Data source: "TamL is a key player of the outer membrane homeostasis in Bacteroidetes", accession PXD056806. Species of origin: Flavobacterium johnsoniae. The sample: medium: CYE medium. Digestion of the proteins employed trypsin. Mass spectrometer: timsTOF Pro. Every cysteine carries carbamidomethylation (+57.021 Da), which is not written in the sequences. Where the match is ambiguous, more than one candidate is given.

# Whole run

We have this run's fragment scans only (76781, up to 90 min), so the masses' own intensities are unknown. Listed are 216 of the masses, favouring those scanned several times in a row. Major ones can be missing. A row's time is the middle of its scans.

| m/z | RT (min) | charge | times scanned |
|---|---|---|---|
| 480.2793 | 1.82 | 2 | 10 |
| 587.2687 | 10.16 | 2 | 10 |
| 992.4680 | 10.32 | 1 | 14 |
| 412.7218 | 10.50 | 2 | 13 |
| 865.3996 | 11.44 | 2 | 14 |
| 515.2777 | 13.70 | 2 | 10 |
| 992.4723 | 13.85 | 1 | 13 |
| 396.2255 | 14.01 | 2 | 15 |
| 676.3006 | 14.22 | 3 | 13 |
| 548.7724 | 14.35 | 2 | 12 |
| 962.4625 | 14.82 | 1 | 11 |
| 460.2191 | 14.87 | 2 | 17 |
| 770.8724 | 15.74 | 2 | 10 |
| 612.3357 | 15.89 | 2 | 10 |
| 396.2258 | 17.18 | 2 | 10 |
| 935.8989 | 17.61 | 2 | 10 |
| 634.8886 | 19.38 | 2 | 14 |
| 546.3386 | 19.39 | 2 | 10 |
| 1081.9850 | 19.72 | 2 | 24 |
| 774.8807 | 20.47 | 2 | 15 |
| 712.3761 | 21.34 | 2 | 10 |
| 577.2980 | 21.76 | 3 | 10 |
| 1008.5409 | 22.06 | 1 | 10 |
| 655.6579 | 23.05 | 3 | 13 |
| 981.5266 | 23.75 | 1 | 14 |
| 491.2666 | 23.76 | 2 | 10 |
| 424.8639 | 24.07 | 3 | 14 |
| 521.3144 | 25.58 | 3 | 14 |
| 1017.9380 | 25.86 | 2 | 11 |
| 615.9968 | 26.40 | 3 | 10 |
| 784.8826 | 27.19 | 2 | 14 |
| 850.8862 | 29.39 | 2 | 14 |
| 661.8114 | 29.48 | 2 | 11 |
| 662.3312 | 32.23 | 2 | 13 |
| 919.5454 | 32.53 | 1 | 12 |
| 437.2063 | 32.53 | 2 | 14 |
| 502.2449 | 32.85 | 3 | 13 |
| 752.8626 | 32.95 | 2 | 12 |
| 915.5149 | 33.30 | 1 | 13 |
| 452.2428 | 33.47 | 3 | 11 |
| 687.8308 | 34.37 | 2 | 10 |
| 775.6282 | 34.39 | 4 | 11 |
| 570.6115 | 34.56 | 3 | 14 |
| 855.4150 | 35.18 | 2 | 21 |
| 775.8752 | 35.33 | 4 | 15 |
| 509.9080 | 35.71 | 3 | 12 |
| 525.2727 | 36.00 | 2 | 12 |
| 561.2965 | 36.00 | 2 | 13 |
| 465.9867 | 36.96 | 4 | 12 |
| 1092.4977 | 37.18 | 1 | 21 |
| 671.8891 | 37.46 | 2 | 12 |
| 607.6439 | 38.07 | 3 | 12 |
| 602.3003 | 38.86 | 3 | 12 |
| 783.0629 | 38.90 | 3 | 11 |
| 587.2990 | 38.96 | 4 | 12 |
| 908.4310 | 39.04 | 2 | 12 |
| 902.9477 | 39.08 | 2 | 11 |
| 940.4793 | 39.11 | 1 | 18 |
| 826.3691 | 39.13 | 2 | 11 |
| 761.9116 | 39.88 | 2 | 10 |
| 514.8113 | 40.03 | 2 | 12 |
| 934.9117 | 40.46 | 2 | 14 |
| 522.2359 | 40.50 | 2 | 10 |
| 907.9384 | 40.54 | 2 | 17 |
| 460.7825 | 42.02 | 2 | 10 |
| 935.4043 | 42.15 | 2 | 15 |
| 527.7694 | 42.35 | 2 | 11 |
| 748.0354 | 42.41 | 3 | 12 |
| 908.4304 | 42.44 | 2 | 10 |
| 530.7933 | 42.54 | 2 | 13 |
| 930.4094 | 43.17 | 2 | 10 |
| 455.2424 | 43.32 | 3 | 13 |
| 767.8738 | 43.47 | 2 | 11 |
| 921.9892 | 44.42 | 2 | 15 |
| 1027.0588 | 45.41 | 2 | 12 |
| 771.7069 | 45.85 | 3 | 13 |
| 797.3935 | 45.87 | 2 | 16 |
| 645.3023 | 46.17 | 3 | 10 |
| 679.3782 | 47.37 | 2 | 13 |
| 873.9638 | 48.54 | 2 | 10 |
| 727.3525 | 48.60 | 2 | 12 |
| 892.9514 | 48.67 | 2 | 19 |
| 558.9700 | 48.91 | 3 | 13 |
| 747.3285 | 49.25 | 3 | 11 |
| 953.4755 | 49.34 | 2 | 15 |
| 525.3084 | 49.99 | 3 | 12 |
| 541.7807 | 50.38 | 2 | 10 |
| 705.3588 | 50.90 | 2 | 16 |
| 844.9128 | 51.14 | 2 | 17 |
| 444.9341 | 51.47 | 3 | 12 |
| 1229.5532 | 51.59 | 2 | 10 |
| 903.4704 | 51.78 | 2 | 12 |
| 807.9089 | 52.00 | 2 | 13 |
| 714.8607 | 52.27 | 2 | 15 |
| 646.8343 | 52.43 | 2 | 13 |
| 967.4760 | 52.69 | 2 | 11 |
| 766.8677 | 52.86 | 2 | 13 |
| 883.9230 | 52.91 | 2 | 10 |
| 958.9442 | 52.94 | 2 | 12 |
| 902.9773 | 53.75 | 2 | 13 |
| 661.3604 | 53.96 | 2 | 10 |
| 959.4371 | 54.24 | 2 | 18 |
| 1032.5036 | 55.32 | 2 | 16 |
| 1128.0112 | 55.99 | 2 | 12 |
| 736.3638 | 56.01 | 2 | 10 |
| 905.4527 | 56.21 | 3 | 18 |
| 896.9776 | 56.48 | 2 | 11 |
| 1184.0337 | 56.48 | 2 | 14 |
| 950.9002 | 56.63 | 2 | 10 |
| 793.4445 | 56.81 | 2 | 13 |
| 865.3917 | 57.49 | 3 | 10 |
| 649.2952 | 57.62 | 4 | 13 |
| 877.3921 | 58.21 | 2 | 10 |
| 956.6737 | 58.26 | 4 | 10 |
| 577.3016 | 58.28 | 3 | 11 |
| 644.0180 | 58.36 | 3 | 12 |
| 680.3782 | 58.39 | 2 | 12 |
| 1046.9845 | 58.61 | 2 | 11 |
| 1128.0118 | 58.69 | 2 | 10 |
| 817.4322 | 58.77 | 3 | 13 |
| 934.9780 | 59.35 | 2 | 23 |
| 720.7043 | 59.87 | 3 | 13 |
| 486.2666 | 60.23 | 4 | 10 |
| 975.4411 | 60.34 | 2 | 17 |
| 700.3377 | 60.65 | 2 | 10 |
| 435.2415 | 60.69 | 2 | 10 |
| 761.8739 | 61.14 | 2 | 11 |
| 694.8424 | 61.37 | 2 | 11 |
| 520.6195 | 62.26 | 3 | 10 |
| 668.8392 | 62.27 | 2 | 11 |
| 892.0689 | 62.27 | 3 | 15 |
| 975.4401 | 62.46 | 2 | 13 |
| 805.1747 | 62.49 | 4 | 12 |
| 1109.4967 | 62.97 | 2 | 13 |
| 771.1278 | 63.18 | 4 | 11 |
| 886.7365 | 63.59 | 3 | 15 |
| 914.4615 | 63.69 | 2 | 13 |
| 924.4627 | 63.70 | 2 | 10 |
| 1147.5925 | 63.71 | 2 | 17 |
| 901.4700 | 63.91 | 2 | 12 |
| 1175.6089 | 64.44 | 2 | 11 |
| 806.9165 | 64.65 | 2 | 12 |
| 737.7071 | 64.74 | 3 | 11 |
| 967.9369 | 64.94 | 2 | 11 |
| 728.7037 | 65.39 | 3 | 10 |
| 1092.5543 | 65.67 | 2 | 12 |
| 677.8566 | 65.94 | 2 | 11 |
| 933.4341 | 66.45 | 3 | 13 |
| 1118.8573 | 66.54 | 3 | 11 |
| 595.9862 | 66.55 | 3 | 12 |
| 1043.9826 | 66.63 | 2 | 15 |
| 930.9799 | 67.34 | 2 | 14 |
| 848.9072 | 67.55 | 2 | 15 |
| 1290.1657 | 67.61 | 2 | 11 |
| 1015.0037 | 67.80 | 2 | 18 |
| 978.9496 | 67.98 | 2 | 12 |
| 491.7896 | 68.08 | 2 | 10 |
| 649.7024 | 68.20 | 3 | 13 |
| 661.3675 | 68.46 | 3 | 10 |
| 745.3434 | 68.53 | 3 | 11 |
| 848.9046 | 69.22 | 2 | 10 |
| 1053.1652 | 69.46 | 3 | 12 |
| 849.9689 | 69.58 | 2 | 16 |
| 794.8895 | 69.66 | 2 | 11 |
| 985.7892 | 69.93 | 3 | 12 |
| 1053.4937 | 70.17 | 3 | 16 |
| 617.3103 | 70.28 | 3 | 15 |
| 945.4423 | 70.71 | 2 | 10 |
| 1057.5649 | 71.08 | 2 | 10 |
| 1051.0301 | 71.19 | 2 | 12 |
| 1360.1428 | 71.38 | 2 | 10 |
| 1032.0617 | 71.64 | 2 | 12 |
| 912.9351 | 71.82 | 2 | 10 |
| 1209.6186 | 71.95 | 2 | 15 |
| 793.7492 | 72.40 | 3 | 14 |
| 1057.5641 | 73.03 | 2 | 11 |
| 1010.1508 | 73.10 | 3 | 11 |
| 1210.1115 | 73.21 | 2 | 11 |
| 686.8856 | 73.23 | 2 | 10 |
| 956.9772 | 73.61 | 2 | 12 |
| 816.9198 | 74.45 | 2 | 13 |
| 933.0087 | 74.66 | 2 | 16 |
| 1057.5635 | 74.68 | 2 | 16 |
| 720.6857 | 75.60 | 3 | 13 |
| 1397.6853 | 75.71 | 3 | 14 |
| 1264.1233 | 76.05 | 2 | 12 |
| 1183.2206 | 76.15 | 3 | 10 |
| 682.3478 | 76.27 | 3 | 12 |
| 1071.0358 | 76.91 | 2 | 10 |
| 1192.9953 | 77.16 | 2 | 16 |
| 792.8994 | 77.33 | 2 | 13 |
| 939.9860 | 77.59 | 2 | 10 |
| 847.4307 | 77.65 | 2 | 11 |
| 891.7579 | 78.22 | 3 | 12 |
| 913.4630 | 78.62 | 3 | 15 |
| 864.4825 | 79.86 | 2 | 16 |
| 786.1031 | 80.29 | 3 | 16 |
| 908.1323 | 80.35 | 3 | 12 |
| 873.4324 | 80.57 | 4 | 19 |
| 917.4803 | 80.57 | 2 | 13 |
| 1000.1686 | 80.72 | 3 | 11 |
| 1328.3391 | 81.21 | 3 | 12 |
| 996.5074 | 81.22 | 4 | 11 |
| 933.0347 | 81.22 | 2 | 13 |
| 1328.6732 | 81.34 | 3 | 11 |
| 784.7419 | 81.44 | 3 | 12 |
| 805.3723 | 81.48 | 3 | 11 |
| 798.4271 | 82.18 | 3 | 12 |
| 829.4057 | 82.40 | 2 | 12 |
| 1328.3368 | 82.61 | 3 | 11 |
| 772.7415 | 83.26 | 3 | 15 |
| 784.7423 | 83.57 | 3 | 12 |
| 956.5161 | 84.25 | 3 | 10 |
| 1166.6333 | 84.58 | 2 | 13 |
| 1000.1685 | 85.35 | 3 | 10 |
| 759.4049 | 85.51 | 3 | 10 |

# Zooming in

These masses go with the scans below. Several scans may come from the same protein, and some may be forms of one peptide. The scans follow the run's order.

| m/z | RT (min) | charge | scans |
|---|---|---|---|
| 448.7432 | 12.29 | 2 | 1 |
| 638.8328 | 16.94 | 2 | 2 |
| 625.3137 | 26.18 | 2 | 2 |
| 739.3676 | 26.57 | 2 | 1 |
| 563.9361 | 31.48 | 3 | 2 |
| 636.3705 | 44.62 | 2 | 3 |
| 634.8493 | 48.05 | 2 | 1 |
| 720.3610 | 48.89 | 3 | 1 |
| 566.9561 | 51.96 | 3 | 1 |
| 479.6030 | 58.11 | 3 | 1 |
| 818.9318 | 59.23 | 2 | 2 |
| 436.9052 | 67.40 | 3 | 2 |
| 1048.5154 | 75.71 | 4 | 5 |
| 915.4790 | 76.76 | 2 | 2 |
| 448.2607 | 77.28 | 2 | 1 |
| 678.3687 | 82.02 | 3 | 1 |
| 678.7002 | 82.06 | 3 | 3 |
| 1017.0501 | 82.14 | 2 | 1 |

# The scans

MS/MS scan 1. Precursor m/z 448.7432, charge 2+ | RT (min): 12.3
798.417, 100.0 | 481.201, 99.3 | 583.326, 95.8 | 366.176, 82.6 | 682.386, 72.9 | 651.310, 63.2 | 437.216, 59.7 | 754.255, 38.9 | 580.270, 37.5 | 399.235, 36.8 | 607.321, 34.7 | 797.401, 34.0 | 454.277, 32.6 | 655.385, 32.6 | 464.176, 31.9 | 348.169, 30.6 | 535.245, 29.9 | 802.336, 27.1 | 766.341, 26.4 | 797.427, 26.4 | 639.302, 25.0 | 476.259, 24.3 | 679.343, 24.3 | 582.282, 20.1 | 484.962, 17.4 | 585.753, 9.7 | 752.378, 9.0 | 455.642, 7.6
Top candidate: VDVEHVAK (confidence 99%)
From: site-specific DNA-methyltransferase (adenine-specific) (Fjoh_4393, A5FBM8)
Peak labels: 348.169 (VEH-H2O internal), 366.176 (VEH internal), 437.216 (EHVA internal), 454.277 (y_4), 481.201 (DVEH internal), 580.270 (b_5), 583.326 (y_5), 679.343 (b_6), 682.386 (y_6), 797.427 (y_7)

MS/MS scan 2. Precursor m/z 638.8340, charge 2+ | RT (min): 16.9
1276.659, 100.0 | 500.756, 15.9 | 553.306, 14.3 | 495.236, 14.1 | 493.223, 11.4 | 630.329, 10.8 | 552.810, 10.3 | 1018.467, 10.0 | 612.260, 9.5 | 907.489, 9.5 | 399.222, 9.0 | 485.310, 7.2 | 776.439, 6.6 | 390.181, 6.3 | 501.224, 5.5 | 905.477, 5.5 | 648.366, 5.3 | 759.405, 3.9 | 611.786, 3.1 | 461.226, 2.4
Top candidate: GDAKEQYPQIK (confidence 99%)
From: Outer membrane transport energization protein ExbD (Fjoh_0492, A5FMP3)
Peak labels: 485.310 (y_4), 501.224 (b_5), 552.810 (y_9++), 612.260 (b_6-NH3), 630.329 (precursor-NH3++), 648.366 (y_5), 759.405 (y_6-NH3), 776.439 (y_6), 905.477 (y_7), 1276.659 (precursor)

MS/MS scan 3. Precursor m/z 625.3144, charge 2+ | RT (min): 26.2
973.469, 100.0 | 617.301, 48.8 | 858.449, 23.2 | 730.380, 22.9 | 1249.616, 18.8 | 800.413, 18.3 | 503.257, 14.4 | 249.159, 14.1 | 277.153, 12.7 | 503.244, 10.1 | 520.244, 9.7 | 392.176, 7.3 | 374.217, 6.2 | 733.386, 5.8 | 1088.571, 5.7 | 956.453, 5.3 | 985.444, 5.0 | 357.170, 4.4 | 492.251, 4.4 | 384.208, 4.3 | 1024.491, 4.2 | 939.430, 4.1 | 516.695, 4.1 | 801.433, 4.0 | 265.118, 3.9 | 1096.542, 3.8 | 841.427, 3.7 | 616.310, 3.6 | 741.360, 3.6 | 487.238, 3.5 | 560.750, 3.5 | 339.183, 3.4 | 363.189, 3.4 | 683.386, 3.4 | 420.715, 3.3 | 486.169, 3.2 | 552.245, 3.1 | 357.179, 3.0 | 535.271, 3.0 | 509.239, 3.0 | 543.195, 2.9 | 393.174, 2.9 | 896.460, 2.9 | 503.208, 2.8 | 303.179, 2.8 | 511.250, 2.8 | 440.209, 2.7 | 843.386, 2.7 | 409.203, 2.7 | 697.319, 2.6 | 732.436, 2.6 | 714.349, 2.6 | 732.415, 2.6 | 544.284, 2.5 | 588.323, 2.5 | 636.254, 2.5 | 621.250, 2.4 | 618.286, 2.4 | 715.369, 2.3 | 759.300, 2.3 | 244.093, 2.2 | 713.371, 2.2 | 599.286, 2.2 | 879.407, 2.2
Top candidate: YIDQLNEAQR (confidence 99%)
From: DNA 3'-5' helicase (Fjoh_2924, A5FFS5)
Peak labels: 244.093 (DQ internal), 249.159 (a_2), 277.153 (b_2), 303.179 (y_2), 357.179 (y_6-NH3++), 374.217 (y_3), 392.176 (b_3), 420.715 (y_7-H2O++), 487.238 (y_8++), 503.208 (b_4-NH3), 503.257 (y_4), 520.244 (b_4), 535.271 (y_9-NH3++), 599.286 (y_5-H2O), 616.310 (precursor-H2O++), 617.301 (y_5), 713.371 (y_6-NH3), 730.380 (y_6), 841.427 (y_7-NH3), 858.449 (y_7), 956.453 (y_8-NH3), 973.469 (y_8), 1249.616 (precursor)

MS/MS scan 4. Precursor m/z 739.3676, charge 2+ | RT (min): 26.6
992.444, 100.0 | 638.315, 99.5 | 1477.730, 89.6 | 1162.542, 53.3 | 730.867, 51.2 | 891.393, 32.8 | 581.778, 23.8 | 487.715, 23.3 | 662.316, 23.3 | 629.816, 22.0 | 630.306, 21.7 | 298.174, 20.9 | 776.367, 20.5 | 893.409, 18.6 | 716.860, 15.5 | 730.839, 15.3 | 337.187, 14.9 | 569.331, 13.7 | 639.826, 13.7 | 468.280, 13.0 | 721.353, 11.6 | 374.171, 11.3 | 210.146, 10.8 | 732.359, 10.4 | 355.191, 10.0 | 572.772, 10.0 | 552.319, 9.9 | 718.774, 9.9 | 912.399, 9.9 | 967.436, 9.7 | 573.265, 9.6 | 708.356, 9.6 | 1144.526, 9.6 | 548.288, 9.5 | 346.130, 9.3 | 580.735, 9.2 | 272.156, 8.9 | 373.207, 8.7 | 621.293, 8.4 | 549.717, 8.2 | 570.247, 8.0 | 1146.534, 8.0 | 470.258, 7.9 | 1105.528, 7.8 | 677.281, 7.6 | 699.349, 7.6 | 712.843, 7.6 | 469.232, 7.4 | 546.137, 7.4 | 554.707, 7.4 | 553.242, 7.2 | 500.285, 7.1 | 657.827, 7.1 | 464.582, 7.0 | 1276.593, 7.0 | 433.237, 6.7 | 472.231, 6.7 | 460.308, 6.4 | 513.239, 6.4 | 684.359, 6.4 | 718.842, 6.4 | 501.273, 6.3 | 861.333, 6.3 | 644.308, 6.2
Top candidate: TTLGLTDNNSQTGR (confidence 99%)
From: SusC-like TonB-dependent receptor (Fjoh_4194, A5FC74)
Peak labels: 298.174 (b_3-H2O), 355.191 (b_4-H2O), 373.207 (b_4), 468.280 (b_5-H2O), 487.715 (y_9-H2O++), 548.288 (y_5), 569.331 (b_6-H2O), 572.772 (y_11-H2O++), 573.265 (y_11-NH3++), 581.778 (y_11++), 629.816 (y_12-NH3++), 638.315 (y_12++), 644.308 (y_6-H2O), 662.316 (y_6), 684.359 (b_7-H2O), 730.839 (precursor-NH3++), 776.367 (y_7), 891.393 (y_8), 992.444 (y_9), 1105.528 (y_10), 1144.526 (y_11-H2O), 1162.542 (y_11), 1477.730 (precursor)

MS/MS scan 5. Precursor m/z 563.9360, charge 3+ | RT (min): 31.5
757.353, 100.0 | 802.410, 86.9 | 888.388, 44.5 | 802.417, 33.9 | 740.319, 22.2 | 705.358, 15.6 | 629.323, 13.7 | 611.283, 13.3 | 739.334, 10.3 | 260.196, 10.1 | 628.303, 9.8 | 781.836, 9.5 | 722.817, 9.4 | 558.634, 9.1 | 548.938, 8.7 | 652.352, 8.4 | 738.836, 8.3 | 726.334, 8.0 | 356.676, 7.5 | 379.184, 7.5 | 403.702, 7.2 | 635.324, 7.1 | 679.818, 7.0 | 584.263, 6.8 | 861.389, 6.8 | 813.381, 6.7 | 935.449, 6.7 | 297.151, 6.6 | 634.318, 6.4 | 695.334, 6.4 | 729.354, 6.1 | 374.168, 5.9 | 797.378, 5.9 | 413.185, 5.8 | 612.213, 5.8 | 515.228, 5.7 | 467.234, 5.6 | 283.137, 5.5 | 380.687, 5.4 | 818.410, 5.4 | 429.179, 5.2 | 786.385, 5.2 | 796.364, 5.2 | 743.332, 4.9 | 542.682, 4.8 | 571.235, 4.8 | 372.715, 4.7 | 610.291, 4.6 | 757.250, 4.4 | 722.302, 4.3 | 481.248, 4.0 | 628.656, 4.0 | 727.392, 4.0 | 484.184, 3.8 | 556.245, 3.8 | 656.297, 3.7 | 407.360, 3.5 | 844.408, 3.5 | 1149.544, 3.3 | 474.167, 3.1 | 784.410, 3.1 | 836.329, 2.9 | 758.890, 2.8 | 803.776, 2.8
Top candidate: KANGQEEMPANEMLK (confidence 90%)
From: Iron-regulated ABC transporter ATPase subunit SufC (SAMN05444388_101761, A0A1B2TYS2)
Peak labels: 260.196 (y_2), 283.137 (PAN internal), 297.151 (b_3-NH3), 379.184 (b_7++), 429.179 (EMPA internal), 467.234 (y_8++), 481.248 (b_5-H2O), 610.291 (b_6-H2O), 611.283 (b_6-NH3), 628.303 (b_6), 634.318 (y_5), 679.818 (y_12-H2O++), 705.358 (y_6), 729.354 (a_7), 739.334 (b_7-H2O), 740.319 (b_7-NH3), 757.353 (b_7), 784.410 (y_7-H2O), 802.410 (y_7), 888.388 (b_8)

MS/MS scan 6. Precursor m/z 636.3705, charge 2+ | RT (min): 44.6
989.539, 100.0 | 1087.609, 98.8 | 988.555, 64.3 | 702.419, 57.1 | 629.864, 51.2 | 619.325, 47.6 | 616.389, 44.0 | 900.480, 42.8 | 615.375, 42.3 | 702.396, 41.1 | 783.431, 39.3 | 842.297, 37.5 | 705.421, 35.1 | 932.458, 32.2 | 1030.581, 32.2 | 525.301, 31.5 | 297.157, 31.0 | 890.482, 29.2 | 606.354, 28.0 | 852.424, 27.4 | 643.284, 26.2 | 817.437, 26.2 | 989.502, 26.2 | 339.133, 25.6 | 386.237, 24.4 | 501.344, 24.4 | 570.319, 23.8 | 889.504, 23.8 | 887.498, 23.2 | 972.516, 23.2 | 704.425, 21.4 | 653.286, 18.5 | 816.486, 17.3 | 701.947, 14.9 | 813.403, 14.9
Top candidate: ALVTNASNGAILK (confidence 99%)
From: Dihydroxy-acid dehydratase (ilvD, A0A1M5MZI0)
Peak labels: 501.344 (y_5), 570.319 (b_6), 615.375 (y_6), 702.419 (y_7), 887.498 (y_9), 988.555 (y_10), 1087.609 (y_11)

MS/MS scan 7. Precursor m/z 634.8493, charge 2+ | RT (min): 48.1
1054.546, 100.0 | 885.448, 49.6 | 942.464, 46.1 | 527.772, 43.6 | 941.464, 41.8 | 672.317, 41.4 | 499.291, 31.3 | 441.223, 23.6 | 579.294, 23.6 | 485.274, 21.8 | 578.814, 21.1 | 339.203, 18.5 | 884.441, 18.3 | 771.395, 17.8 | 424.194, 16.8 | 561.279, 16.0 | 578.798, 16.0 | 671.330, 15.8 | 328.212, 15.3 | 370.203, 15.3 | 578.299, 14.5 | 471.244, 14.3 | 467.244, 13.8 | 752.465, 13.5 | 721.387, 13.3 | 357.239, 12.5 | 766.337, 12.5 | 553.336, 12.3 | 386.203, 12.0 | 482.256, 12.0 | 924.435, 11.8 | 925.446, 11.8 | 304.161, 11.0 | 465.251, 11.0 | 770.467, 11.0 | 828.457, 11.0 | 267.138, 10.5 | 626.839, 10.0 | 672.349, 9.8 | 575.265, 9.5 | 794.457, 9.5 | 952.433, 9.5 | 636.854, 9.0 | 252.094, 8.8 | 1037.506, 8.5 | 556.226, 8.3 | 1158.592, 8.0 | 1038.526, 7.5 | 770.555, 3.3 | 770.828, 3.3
Top candidate: LTIGNVVMHER (confidence 90%)
From: DNA 3'-5' helicase (Fjoh_2924, A5FFS5)
Peak labels: 304.161 (y_2), 386.203 (TIGN internal), 424.194 (y_3-NH3), 441.223 (y_3), 467.244 (VVMH internal), 482.256 (b_5-NH3), 499.291 (b_5), 527.772 (y_9++), 578.299 (y_10++), 578.798 (y_10++ isotope), 671.330 (y_5), 828.457 (b_8), 884.441 (y_7), 924.435 (y_8-NH3), 925.446 (y_8-NH3 isotope), 941.464 (y_8), 942.464 (y_8 isotope), 1054.546 (y_9)

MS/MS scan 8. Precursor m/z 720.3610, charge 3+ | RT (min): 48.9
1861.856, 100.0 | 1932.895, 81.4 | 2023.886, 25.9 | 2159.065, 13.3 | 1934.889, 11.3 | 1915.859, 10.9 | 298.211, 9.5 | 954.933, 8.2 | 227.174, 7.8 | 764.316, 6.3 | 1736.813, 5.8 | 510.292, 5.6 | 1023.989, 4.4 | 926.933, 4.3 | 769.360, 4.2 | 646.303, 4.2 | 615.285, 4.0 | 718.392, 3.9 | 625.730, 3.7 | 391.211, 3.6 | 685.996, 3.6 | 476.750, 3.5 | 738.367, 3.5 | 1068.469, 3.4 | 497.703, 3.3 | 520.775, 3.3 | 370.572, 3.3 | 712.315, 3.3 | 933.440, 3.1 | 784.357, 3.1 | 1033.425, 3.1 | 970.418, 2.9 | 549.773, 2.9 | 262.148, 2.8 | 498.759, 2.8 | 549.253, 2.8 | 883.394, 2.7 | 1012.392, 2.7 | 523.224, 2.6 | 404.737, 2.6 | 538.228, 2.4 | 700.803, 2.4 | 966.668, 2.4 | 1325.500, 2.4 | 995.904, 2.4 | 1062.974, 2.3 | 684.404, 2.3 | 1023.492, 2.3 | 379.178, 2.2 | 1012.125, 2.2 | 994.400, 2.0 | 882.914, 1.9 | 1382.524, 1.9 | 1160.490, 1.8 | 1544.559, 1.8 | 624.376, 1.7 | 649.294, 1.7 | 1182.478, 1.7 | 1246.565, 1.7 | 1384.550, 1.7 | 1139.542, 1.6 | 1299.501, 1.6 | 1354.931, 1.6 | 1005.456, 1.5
Top candidate: LIAPVELRNGTTEDNGTDSR isolated at M+1 (confidence 40%) or ILAVETGGHTSMIVKACESR (confidence 20%)
From: DUF3570 domain-containing protein (SAMN05444388_12510, A0A1M5W928), if the peptide is right
Peak labels, taking the likeliest candidate: 227.174 (b_2), 262.148 (y_2), 298.211 (b_3), 497.703 (y_9++), 649.294 (y_6), 764.316 (y_7), 994.400 (y_9)

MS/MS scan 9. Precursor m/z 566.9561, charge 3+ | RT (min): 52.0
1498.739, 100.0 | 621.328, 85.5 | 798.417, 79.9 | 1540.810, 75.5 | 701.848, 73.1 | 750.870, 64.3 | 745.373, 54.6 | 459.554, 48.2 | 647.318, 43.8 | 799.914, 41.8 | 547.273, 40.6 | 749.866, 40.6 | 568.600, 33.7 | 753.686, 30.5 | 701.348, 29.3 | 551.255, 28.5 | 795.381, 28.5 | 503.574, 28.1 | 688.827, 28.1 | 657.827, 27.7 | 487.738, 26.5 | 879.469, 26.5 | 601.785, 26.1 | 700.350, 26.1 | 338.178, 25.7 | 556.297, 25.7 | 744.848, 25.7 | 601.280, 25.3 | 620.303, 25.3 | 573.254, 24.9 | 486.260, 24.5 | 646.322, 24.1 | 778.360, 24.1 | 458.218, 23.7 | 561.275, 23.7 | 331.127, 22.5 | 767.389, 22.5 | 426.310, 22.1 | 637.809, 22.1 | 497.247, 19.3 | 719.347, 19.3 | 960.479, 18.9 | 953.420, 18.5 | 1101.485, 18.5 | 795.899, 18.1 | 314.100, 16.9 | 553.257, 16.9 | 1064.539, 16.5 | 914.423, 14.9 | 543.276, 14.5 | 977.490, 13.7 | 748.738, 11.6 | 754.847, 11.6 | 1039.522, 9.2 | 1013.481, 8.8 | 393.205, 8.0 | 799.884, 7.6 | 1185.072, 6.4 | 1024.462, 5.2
Top candidate: ISPSLSTVHMEDINR (confidence 99%)
From: Dihydroxy-acid dehydratase (ilvD, A0A1M5MZI0)
Peak labels: 561.275 (precursor-NH3+++), 601.280 (y_10++), 601.785 (y_10++ isotope), 646.322 (y_5), 657.827 (y_11++), 701.348 (y_12++), 749.866 (y_13++), 914.423 (y_7), 1013.481 (y_8), 1498.739 (y_13)

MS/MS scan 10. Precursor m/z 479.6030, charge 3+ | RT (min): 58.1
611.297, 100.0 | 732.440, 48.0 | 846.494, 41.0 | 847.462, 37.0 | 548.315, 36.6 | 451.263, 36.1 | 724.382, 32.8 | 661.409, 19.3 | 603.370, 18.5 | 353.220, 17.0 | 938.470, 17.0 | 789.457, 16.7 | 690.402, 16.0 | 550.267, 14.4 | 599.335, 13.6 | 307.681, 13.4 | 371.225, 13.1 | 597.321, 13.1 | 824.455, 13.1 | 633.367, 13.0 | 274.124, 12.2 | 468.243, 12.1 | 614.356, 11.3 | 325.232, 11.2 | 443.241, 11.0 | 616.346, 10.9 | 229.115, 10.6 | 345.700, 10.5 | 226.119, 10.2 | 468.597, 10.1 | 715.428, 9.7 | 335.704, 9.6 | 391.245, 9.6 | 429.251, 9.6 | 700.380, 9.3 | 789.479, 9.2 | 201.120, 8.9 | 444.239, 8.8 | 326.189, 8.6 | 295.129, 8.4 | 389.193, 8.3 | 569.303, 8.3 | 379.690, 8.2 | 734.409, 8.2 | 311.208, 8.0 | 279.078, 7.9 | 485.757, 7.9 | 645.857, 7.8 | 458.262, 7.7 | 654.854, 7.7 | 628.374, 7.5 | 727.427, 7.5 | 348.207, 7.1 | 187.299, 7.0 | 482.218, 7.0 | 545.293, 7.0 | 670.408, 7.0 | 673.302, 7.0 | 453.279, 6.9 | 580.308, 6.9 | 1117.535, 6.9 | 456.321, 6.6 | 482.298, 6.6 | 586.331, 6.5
Top candidate: KEIKDVLCYLR (confidence 99%)
From: DNA 3'-5' helicase (Fjoh_2924, A5FFS5)
Peak labels: 307.681 (b_5++), 348.207 (b_6-H2O++), 353.220 (b_3-H2O), 371.225 (b_3), 451.263 (y_3), 482.298 (b_4-NH3), 550.267 (LCYL internal), 597.321 (b_5-NH3), 611.297 (y_4), 614.356 (b_5), 645.857 (y_10-H2O++), 654.854 (y_10++), 724.382 (y_5), 938.470 (y_7)

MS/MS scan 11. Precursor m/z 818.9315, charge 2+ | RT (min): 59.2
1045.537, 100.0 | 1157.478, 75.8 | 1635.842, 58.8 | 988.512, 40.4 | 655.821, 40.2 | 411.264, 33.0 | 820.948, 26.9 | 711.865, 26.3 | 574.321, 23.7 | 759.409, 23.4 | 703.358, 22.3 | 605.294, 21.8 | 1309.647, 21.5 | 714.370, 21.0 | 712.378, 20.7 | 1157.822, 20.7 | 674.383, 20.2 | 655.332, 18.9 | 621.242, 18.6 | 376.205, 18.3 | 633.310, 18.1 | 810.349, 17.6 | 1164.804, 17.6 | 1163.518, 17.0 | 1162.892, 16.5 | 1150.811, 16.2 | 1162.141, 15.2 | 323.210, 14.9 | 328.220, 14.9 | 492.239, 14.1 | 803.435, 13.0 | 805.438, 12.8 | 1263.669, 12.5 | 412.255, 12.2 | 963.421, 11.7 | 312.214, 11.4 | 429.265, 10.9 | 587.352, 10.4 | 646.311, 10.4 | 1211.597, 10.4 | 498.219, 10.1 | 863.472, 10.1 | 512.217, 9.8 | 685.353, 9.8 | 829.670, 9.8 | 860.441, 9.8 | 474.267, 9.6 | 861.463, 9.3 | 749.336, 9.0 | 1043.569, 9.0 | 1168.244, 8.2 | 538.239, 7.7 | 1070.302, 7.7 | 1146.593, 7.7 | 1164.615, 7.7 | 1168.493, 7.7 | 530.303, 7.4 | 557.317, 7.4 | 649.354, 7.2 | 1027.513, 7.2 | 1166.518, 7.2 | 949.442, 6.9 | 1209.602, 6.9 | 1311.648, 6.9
Top candidate: TILTYGQGESLVAER (confidence 99%)
From: CinA-like protein (Fjoh_4984, A5F9Y3)
Peak labels: 328.220 (b_3), 411.264 (b_4-H2O), 429.265 (b_4), 474.267 (y_4), 574.321 (b_5-H2O), 587.352 (y_5), 646.311 (y_12-H2O++), 649.354 (b_6), 655.332 (y_12++), 674.383 (y_6), 703.358 (y_13-NH3++), 711.865 (y_13++), 759.409 (b_7-H2O), 803.435 (y_7), 860.441 (y_8), 988.512 (y_9), 1027.513 (y_10-H2O), 1045.537 (y_10), 1309.647 (y_12)

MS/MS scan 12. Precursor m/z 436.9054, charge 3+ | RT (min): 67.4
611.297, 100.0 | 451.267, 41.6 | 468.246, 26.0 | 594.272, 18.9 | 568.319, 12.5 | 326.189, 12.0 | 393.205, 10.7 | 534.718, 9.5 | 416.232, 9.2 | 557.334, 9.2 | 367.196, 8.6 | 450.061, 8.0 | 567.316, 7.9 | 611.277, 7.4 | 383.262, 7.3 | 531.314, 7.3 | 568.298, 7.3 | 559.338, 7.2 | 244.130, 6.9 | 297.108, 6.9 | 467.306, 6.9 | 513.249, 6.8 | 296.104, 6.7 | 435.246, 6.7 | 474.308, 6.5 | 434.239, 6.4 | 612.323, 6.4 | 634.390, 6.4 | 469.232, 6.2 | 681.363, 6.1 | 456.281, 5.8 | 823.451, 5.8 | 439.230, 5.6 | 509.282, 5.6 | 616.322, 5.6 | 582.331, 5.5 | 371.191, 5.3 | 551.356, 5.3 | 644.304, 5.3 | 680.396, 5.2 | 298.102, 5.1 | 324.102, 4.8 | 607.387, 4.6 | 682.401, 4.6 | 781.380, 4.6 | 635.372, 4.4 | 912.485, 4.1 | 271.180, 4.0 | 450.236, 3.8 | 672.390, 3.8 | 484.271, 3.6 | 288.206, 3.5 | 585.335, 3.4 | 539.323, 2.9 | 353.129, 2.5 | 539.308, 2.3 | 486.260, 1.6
Against scan 10, the neutral mass is about 128.09 Da lighter. Recurring here: that scan's y_3 and y_4. Shifted by that mass: scan 10's b_5 to 486.260 (b_4 here).
Top candidate: EIKDVLCYLR (confidence 99%)
From: DNA 3'-5' helicase (Fjoh_2924, A5FFS5)
Peak labels: 244.130 (KD internal), 271.180 (y_2-NH3), 288.206 (y_2), 324.102 (CY internal), 434.239 (y_3-NH3), 451.267 (y_3), 456.281 (IKDV internal), 468.246 (b_4-H2O), 469.232 (b_4-NH3), 486.260 (b_4), 557.334 (a_5), 567.316 (b_5-H2O), 568.298 (b_5-NH3), 585.335 (b_5), 594.272 (y_4-NH3), 611.297 (y_4), 680.396 (b_6-H2O), 823.451 (y_6)

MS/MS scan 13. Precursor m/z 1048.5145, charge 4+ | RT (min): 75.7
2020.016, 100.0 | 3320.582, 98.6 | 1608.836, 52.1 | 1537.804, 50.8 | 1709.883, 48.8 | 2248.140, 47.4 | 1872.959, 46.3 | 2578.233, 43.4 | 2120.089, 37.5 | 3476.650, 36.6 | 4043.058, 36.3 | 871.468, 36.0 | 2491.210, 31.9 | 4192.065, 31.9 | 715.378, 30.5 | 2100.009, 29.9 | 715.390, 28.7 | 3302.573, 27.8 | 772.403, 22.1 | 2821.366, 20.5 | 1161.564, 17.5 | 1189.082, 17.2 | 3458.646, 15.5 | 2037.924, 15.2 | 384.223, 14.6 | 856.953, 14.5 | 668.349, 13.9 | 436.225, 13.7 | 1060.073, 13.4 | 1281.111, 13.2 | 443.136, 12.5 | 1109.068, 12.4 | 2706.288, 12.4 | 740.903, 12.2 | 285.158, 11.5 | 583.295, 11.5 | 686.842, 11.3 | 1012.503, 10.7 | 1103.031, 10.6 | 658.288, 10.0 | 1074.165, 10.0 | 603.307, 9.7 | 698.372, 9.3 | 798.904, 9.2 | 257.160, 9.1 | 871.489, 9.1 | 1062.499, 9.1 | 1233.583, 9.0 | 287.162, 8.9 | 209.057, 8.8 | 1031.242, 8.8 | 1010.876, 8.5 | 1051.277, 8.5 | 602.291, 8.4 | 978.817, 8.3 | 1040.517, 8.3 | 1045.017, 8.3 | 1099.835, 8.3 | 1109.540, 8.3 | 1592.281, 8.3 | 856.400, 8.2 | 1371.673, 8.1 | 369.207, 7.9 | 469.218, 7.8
Top candidate: no reliable match
Part of the spectrum fits: NGLVSMLGVTNGNLNQSNEEVFYTAGPNTNTTHSPSILAK/4 at m/z 1048.27, with 285.158 (b_3), 384.223 (b_4), 715.378 (b_7), 772.403 (b_8), 871.468 (b_9), 1537.804 (y_15), 1608.836 (y_16), 1709.883 (y_17), 2020.016 (y_19), 2491.210 (y_23), 2578.233 (y_24), 2706.288 (y_25)

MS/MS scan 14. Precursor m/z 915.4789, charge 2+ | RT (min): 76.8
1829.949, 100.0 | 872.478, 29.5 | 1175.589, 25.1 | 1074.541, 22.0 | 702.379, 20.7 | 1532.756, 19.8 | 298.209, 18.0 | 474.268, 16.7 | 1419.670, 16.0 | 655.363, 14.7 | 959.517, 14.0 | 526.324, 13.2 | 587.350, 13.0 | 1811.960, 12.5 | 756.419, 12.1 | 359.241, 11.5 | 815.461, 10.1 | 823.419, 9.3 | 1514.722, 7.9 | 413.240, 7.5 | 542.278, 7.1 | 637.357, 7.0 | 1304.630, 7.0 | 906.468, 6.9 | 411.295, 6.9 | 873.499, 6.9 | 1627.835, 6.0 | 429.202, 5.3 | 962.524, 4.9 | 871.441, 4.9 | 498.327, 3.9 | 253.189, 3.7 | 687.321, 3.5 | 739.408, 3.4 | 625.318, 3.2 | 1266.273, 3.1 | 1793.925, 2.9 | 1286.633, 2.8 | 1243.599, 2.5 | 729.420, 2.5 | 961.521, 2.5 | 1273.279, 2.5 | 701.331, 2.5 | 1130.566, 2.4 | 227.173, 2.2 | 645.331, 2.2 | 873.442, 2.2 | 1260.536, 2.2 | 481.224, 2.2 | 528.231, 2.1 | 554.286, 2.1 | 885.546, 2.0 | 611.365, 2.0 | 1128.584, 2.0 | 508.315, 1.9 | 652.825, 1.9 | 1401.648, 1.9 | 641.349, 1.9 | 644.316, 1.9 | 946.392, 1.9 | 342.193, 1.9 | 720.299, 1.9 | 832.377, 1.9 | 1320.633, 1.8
Top candidate: LAILDETDSGLDIDALR (confidence 99%)
From: Iron-regulated ABC transporter ATPase subunit SufC (SAMN05444388_101761, A0A1B2TYS2)
Peak labels: 298.209 (b_3), 359.241 (y_3), 411.295 (b_4), 413.240 (AILD internal), 474.268 (y_4), 498.327 (a_5), 508.315 (b_5-H2O), 526.324 (b_5), 587.350 (y_5), 637.357 (b_6-H2O), 644.316 (y_12-NH3++), 652.825 (y_12++), 655.363 (b_6), 701.331 (y_13-H2O++), 702.379 (y_6), 756.419 (b_7), 815.461 (y_7), 823.419 (y_15++), 871.441 (b_8), 872.478 (y_8), 906.468 (precursor-H2O++), 959.517 (y_9), 1074.541 (y_10), 1128.584 (b_11), 1175.589 (y_11), 1243.599 (b_12), 1286.633 (y_12-H2O), 1304.630 (y_12), 1401.648 (y_13-H2O), 1419.670 (y_13), 1514.722 (y_14-H2O), 1532.756 (y_14), 1627.835 (y_15-H2O), 1829.949 (precursor)

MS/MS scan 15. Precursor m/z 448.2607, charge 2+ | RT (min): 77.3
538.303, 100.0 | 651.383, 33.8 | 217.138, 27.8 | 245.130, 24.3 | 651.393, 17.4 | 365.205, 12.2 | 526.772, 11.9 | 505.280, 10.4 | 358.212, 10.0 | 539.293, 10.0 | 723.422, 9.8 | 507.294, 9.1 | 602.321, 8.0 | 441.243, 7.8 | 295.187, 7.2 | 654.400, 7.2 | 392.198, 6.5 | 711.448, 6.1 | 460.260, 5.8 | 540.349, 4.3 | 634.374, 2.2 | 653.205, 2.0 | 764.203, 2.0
Top candidate: MILPFFK (confidence 95%)
From: Fucose permease (SAMN05444388_10525, A0A1M5NIW4)
Peak labels: 217.138 (a_2), 245.130 (b_2), 358.212 (b_3), 441.243 (y_3), 538.303 (y_4), 602.321 (b_5), 651.383 (y_5)

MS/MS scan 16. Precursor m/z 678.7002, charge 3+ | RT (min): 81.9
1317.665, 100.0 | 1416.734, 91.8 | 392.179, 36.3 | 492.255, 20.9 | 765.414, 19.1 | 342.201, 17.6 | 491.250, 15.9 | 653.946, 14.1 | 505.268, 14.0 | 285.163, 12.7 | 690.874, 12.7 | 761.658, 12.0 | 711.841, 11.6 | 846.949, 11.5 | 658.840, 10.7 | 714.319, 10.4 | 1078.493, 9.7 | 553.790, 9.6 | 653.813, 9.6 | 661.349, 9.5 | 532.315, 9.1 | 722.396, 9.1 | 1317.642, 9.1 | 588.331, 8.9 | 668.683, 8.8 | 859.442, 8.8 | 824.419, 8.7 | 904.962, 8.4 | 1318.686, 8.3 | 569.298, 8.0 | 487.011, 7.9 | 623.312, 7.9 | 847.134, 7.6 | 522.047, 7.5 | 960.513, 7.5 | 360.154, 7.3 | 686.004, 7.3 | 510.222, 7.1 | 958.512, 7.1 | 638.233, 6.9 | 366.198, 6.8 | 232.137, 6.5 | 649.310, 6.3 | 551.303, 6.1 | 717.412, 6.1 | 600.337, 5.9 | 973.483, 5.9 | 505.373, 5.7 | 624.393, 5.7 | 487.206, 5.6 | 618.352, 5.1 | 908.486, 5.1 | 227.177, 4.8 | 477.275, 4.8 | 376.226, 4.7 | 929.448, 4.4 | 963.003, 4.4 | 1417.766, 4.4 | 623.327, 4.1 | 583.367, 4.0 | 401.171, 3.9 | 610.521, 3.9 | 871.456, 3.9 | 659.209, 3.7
Top candidate: LLDYIVPDFVHVLYN[Deamidated]GR (confidence 95%)
From: Iron-regulated ABC transporter ATPase subunit SufC (SAMN05444388_101761, A0A1B2TYS2)
Peak labels: 227.177 (b_2), 232.137 (y_2), 342.201 (b_3), 360.154 (PDF internal), 376.226 (YIV internal), 477.275 (a_4), 491.250 (DYIV internal), 505.268 (b_4), 510.222 (y_4), 600.337 (b_5-H2O), 618.352 (b_5), 623.312 (y_5), 717.412 (b_6), 722.396 (y_6), 765.414 (y_13++), 846.949 (y_14++), 859.442 (y_7), 958.512 (y_8), 1317.665 (y_11), 1416.734 (y_12)

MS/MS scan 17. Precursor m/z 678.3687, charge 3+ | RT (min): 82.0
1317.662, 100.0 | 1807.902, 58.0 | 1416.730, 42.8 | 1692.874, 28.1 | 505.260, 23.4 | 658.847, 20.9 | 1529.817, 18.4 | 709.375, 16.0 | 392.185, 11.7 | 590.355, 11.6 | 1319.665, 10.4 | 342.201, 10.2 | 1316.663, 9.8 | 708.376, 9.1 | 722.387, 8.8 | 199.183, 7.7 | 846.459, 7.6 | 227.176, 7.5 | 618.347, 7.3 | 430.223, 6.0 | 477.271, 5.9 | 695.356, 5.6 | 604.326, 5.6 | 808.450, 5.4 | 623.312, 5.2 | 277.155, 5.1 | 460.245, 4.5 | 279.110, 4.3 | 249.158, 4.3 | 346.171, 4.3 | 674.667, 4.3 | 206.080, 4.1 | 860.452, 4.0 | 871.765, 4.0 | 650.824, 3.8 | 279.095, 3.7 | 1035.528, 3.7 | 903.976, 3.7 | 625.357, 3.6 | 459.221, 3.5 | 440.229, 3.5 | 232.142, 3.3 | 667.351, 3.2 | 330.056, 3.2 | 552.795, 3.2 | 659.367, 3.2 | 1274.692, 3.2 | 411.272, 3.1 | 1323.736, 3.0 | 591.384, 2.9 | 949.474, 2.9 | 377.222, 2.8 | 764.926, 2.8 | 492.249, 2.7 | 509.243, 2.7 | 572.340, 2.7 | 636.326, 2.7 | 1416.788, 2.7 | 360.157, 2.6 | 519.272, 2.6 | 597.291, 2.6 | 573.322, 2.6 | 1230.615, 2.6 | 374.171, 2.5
Relative to scan 16, this peptide measures about 0.99 Da lighter. Recurring here: that scan's b_2, b_3, b_4, b_5 and y_2. Moved by the same mass, divided by the ion's charge: scan 16's y_11 to 1316.663, y_13++ to 764.926, y_14++ to 846.459.
Top candidate: LLDYIVPDFVHVLYNGR (confidence 99%)
From: Iron-regulated ABC transporter ATPase subunit SufC (SAMN05444388_101761, A0A1B2TYS2)
Peak labels: 199.183 (a_2), 227.176 (b_2), 232.142 (y_2), 342.201 (b_3), 360.157 (PDF internal), 392.185 (LDY internal), 459.221 (VPDF internal), 477.271 (a_4), 505.260 (b_4), 509.243 (y_4), 552.795 (y_9++), 590.355 (a_5), 618.347 (b_5), 658.847 (y_11++), 695.356 (PDFVHV internal), 708.376 (y_12++), 764.926 (y_13++), 846.459 (y_14++), 903.976 (y_15++), 1316.663 (y_11)

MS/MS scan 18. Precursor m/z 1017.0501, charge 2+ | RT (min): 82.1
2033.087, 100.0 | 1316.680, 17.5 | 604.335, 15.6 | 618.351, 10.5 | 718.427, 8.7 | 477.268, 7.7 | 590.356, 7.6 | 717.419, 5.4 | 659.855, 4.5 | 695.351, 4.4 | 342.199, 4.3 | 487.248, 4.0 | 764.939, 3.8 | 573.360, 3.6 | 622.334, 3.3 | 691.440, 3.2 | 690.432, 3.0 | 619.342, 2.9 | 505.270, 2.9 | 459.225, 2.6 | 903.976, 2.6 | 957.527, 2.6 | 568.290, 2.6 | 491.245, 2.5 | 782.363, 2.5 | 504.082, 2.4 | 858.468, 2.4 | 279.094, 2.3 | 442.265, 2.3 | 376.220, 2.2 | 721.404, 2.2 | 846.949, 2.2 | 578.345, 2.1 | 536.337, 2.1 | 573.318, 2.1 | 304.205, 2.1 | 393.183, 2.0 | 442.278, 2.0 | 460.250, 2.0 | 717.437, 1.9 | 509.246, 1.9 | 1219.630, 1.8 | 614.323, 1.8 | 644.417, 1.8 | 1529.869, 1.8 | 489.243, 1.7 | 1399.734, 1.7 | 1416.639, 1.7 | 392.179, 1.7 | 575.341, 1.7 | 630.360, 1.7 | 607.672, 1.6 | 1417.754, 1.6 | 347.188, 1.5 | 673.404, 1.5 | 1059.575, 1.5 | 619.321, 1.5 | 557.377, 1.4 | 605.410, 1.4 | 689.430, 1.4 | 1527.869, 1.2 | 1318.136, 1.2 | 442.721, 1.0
The same neutral mass as scan 17, in a different charge state and at about the same time. The peaks in common include that scan's b_3, b_4, b_5, y_4, y_11 and y_15++.
Top candidate: LLDYIVPDFVHVLYNGR (confidence 99%)
From: Iron-regulated ABC transporter ATPase subunit SufC (SAMN05444388_101761, A0A1B2TYS2)
Peak labels: 342.199 (b_3), 459.225 (VPDF internal), 487.248 (b_4-H2O), 505.270 (b_4), 509.246 (y_4), 590.356 (a_5), 618.351 (b_5), 622.334 (y_5), 689.430 (a_6), 695.351 (PDFVHV internal), 717.419 (b_6), 721.404 (y_6), 858.468 (y_7), 903.976 (y_15++), 957.527 (y_8), 1219.630 (y_10), 1316.680 (y_11), 2033.087 (precursor)

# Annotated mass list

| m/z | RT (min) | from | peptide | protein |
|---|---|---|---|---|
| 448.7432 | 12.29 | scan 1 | VDVEHVAK | site-specific DNA-methyltransferase (adenine-specific) (A5FBM8) |
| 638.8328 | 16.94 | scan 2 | GDAKEQYPQIK | Outer membrane transport energization protein ExbD (A5FMP3) |
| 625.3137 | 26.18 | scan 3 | YIDQLNEAQR | DNA 3'-5' helicase (A5FFS5) |
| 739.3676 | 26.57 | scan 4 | TTLGLTDNNSQTGR | SusC-like TonB-dependent receptor (A5FC74) |
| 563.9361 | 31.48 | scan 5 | KANGQEEMPANEMLK | Iron-regulated ABC transporter ATPase subunit SufC (A0A1B2TYS2) |
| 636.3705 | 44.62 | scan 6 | ALVTNASNGAILK | ilvD |
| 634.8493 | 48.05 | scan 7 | LTIGNVVMHER | DNA 3'-5' helicase (A5FFS5) |
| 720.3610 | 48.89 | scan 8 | LIAPVELRNGTTEDNGTDSR isolated at M+1 (only a guess) | DUF3570 domain-containing protein (A0A1M5W928), if the peptide is right |
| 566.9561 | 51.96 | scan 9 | ISPSLSTVHMEDINR | ilvD |
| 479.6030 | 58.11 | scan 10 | KEIKDVLCYLR | DNA 3'-5' helicase (A5FFS5) |
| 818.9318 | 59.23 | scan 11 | TILTYGQGESLVAER | Fjoh_4984 |
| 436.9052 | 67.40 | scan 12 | EIKDVLCYLR | DNA 3'-5' helicase (A5FFS5) |
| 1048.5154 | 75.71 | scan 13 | unknown | - |
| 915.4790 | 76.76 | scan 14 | LAILDETDSGLDIDALR | Iron-regulated ABC transporter ATPase subunit SufC (A0A1B2TYS2) |
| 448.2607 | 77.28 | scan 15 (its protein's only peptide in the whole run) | MILPFFK | Fucose permease (A0A1M5NIW4) (rests on one peptide) |
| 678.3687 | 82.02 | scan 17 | LLDYIVPDFVHVLYNGR | Iron-regulated ABC transporter ATPase subunit SufC (A0A1B2TYS2) |
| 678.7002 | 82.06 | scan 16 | LLDYIVPDFVHVLYN[Deamidated]GR | Iron-regulated ABC transporter ATPase subunit SufC (A0A1B2TYS2) |
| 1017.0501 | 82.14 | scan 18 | LLDYIVPDFVHVLYNGR | Iron-regulated ABC transporter ATPase subunit SufC (A0A1B2TYS2) |

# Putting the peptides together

- Scans 3, 7, 10 and 12: 4 peptides of DNA 3'-5' helicase (Fjoh_2924, A5FFS5). These scans cover residues 4-13, 392-402 and 727-737 of its 778 residues.
- Scans 5, 14, 16, 17 and 18: 3 peptides of Iron-regulated ABC transporter ATPase subunit SufC (SAMN05444388_101761, A0A1B2TYS2). These scans cover residues 108-122, 166-182 and 207-223 of its 248 residues.
- Scans 6 and 9: 2 peptides of Dihydroxy-acid dehydratase (ilvD, A0A1M5MZI0). These scans cover residues 309-323 and 547-559 of its 562 residues.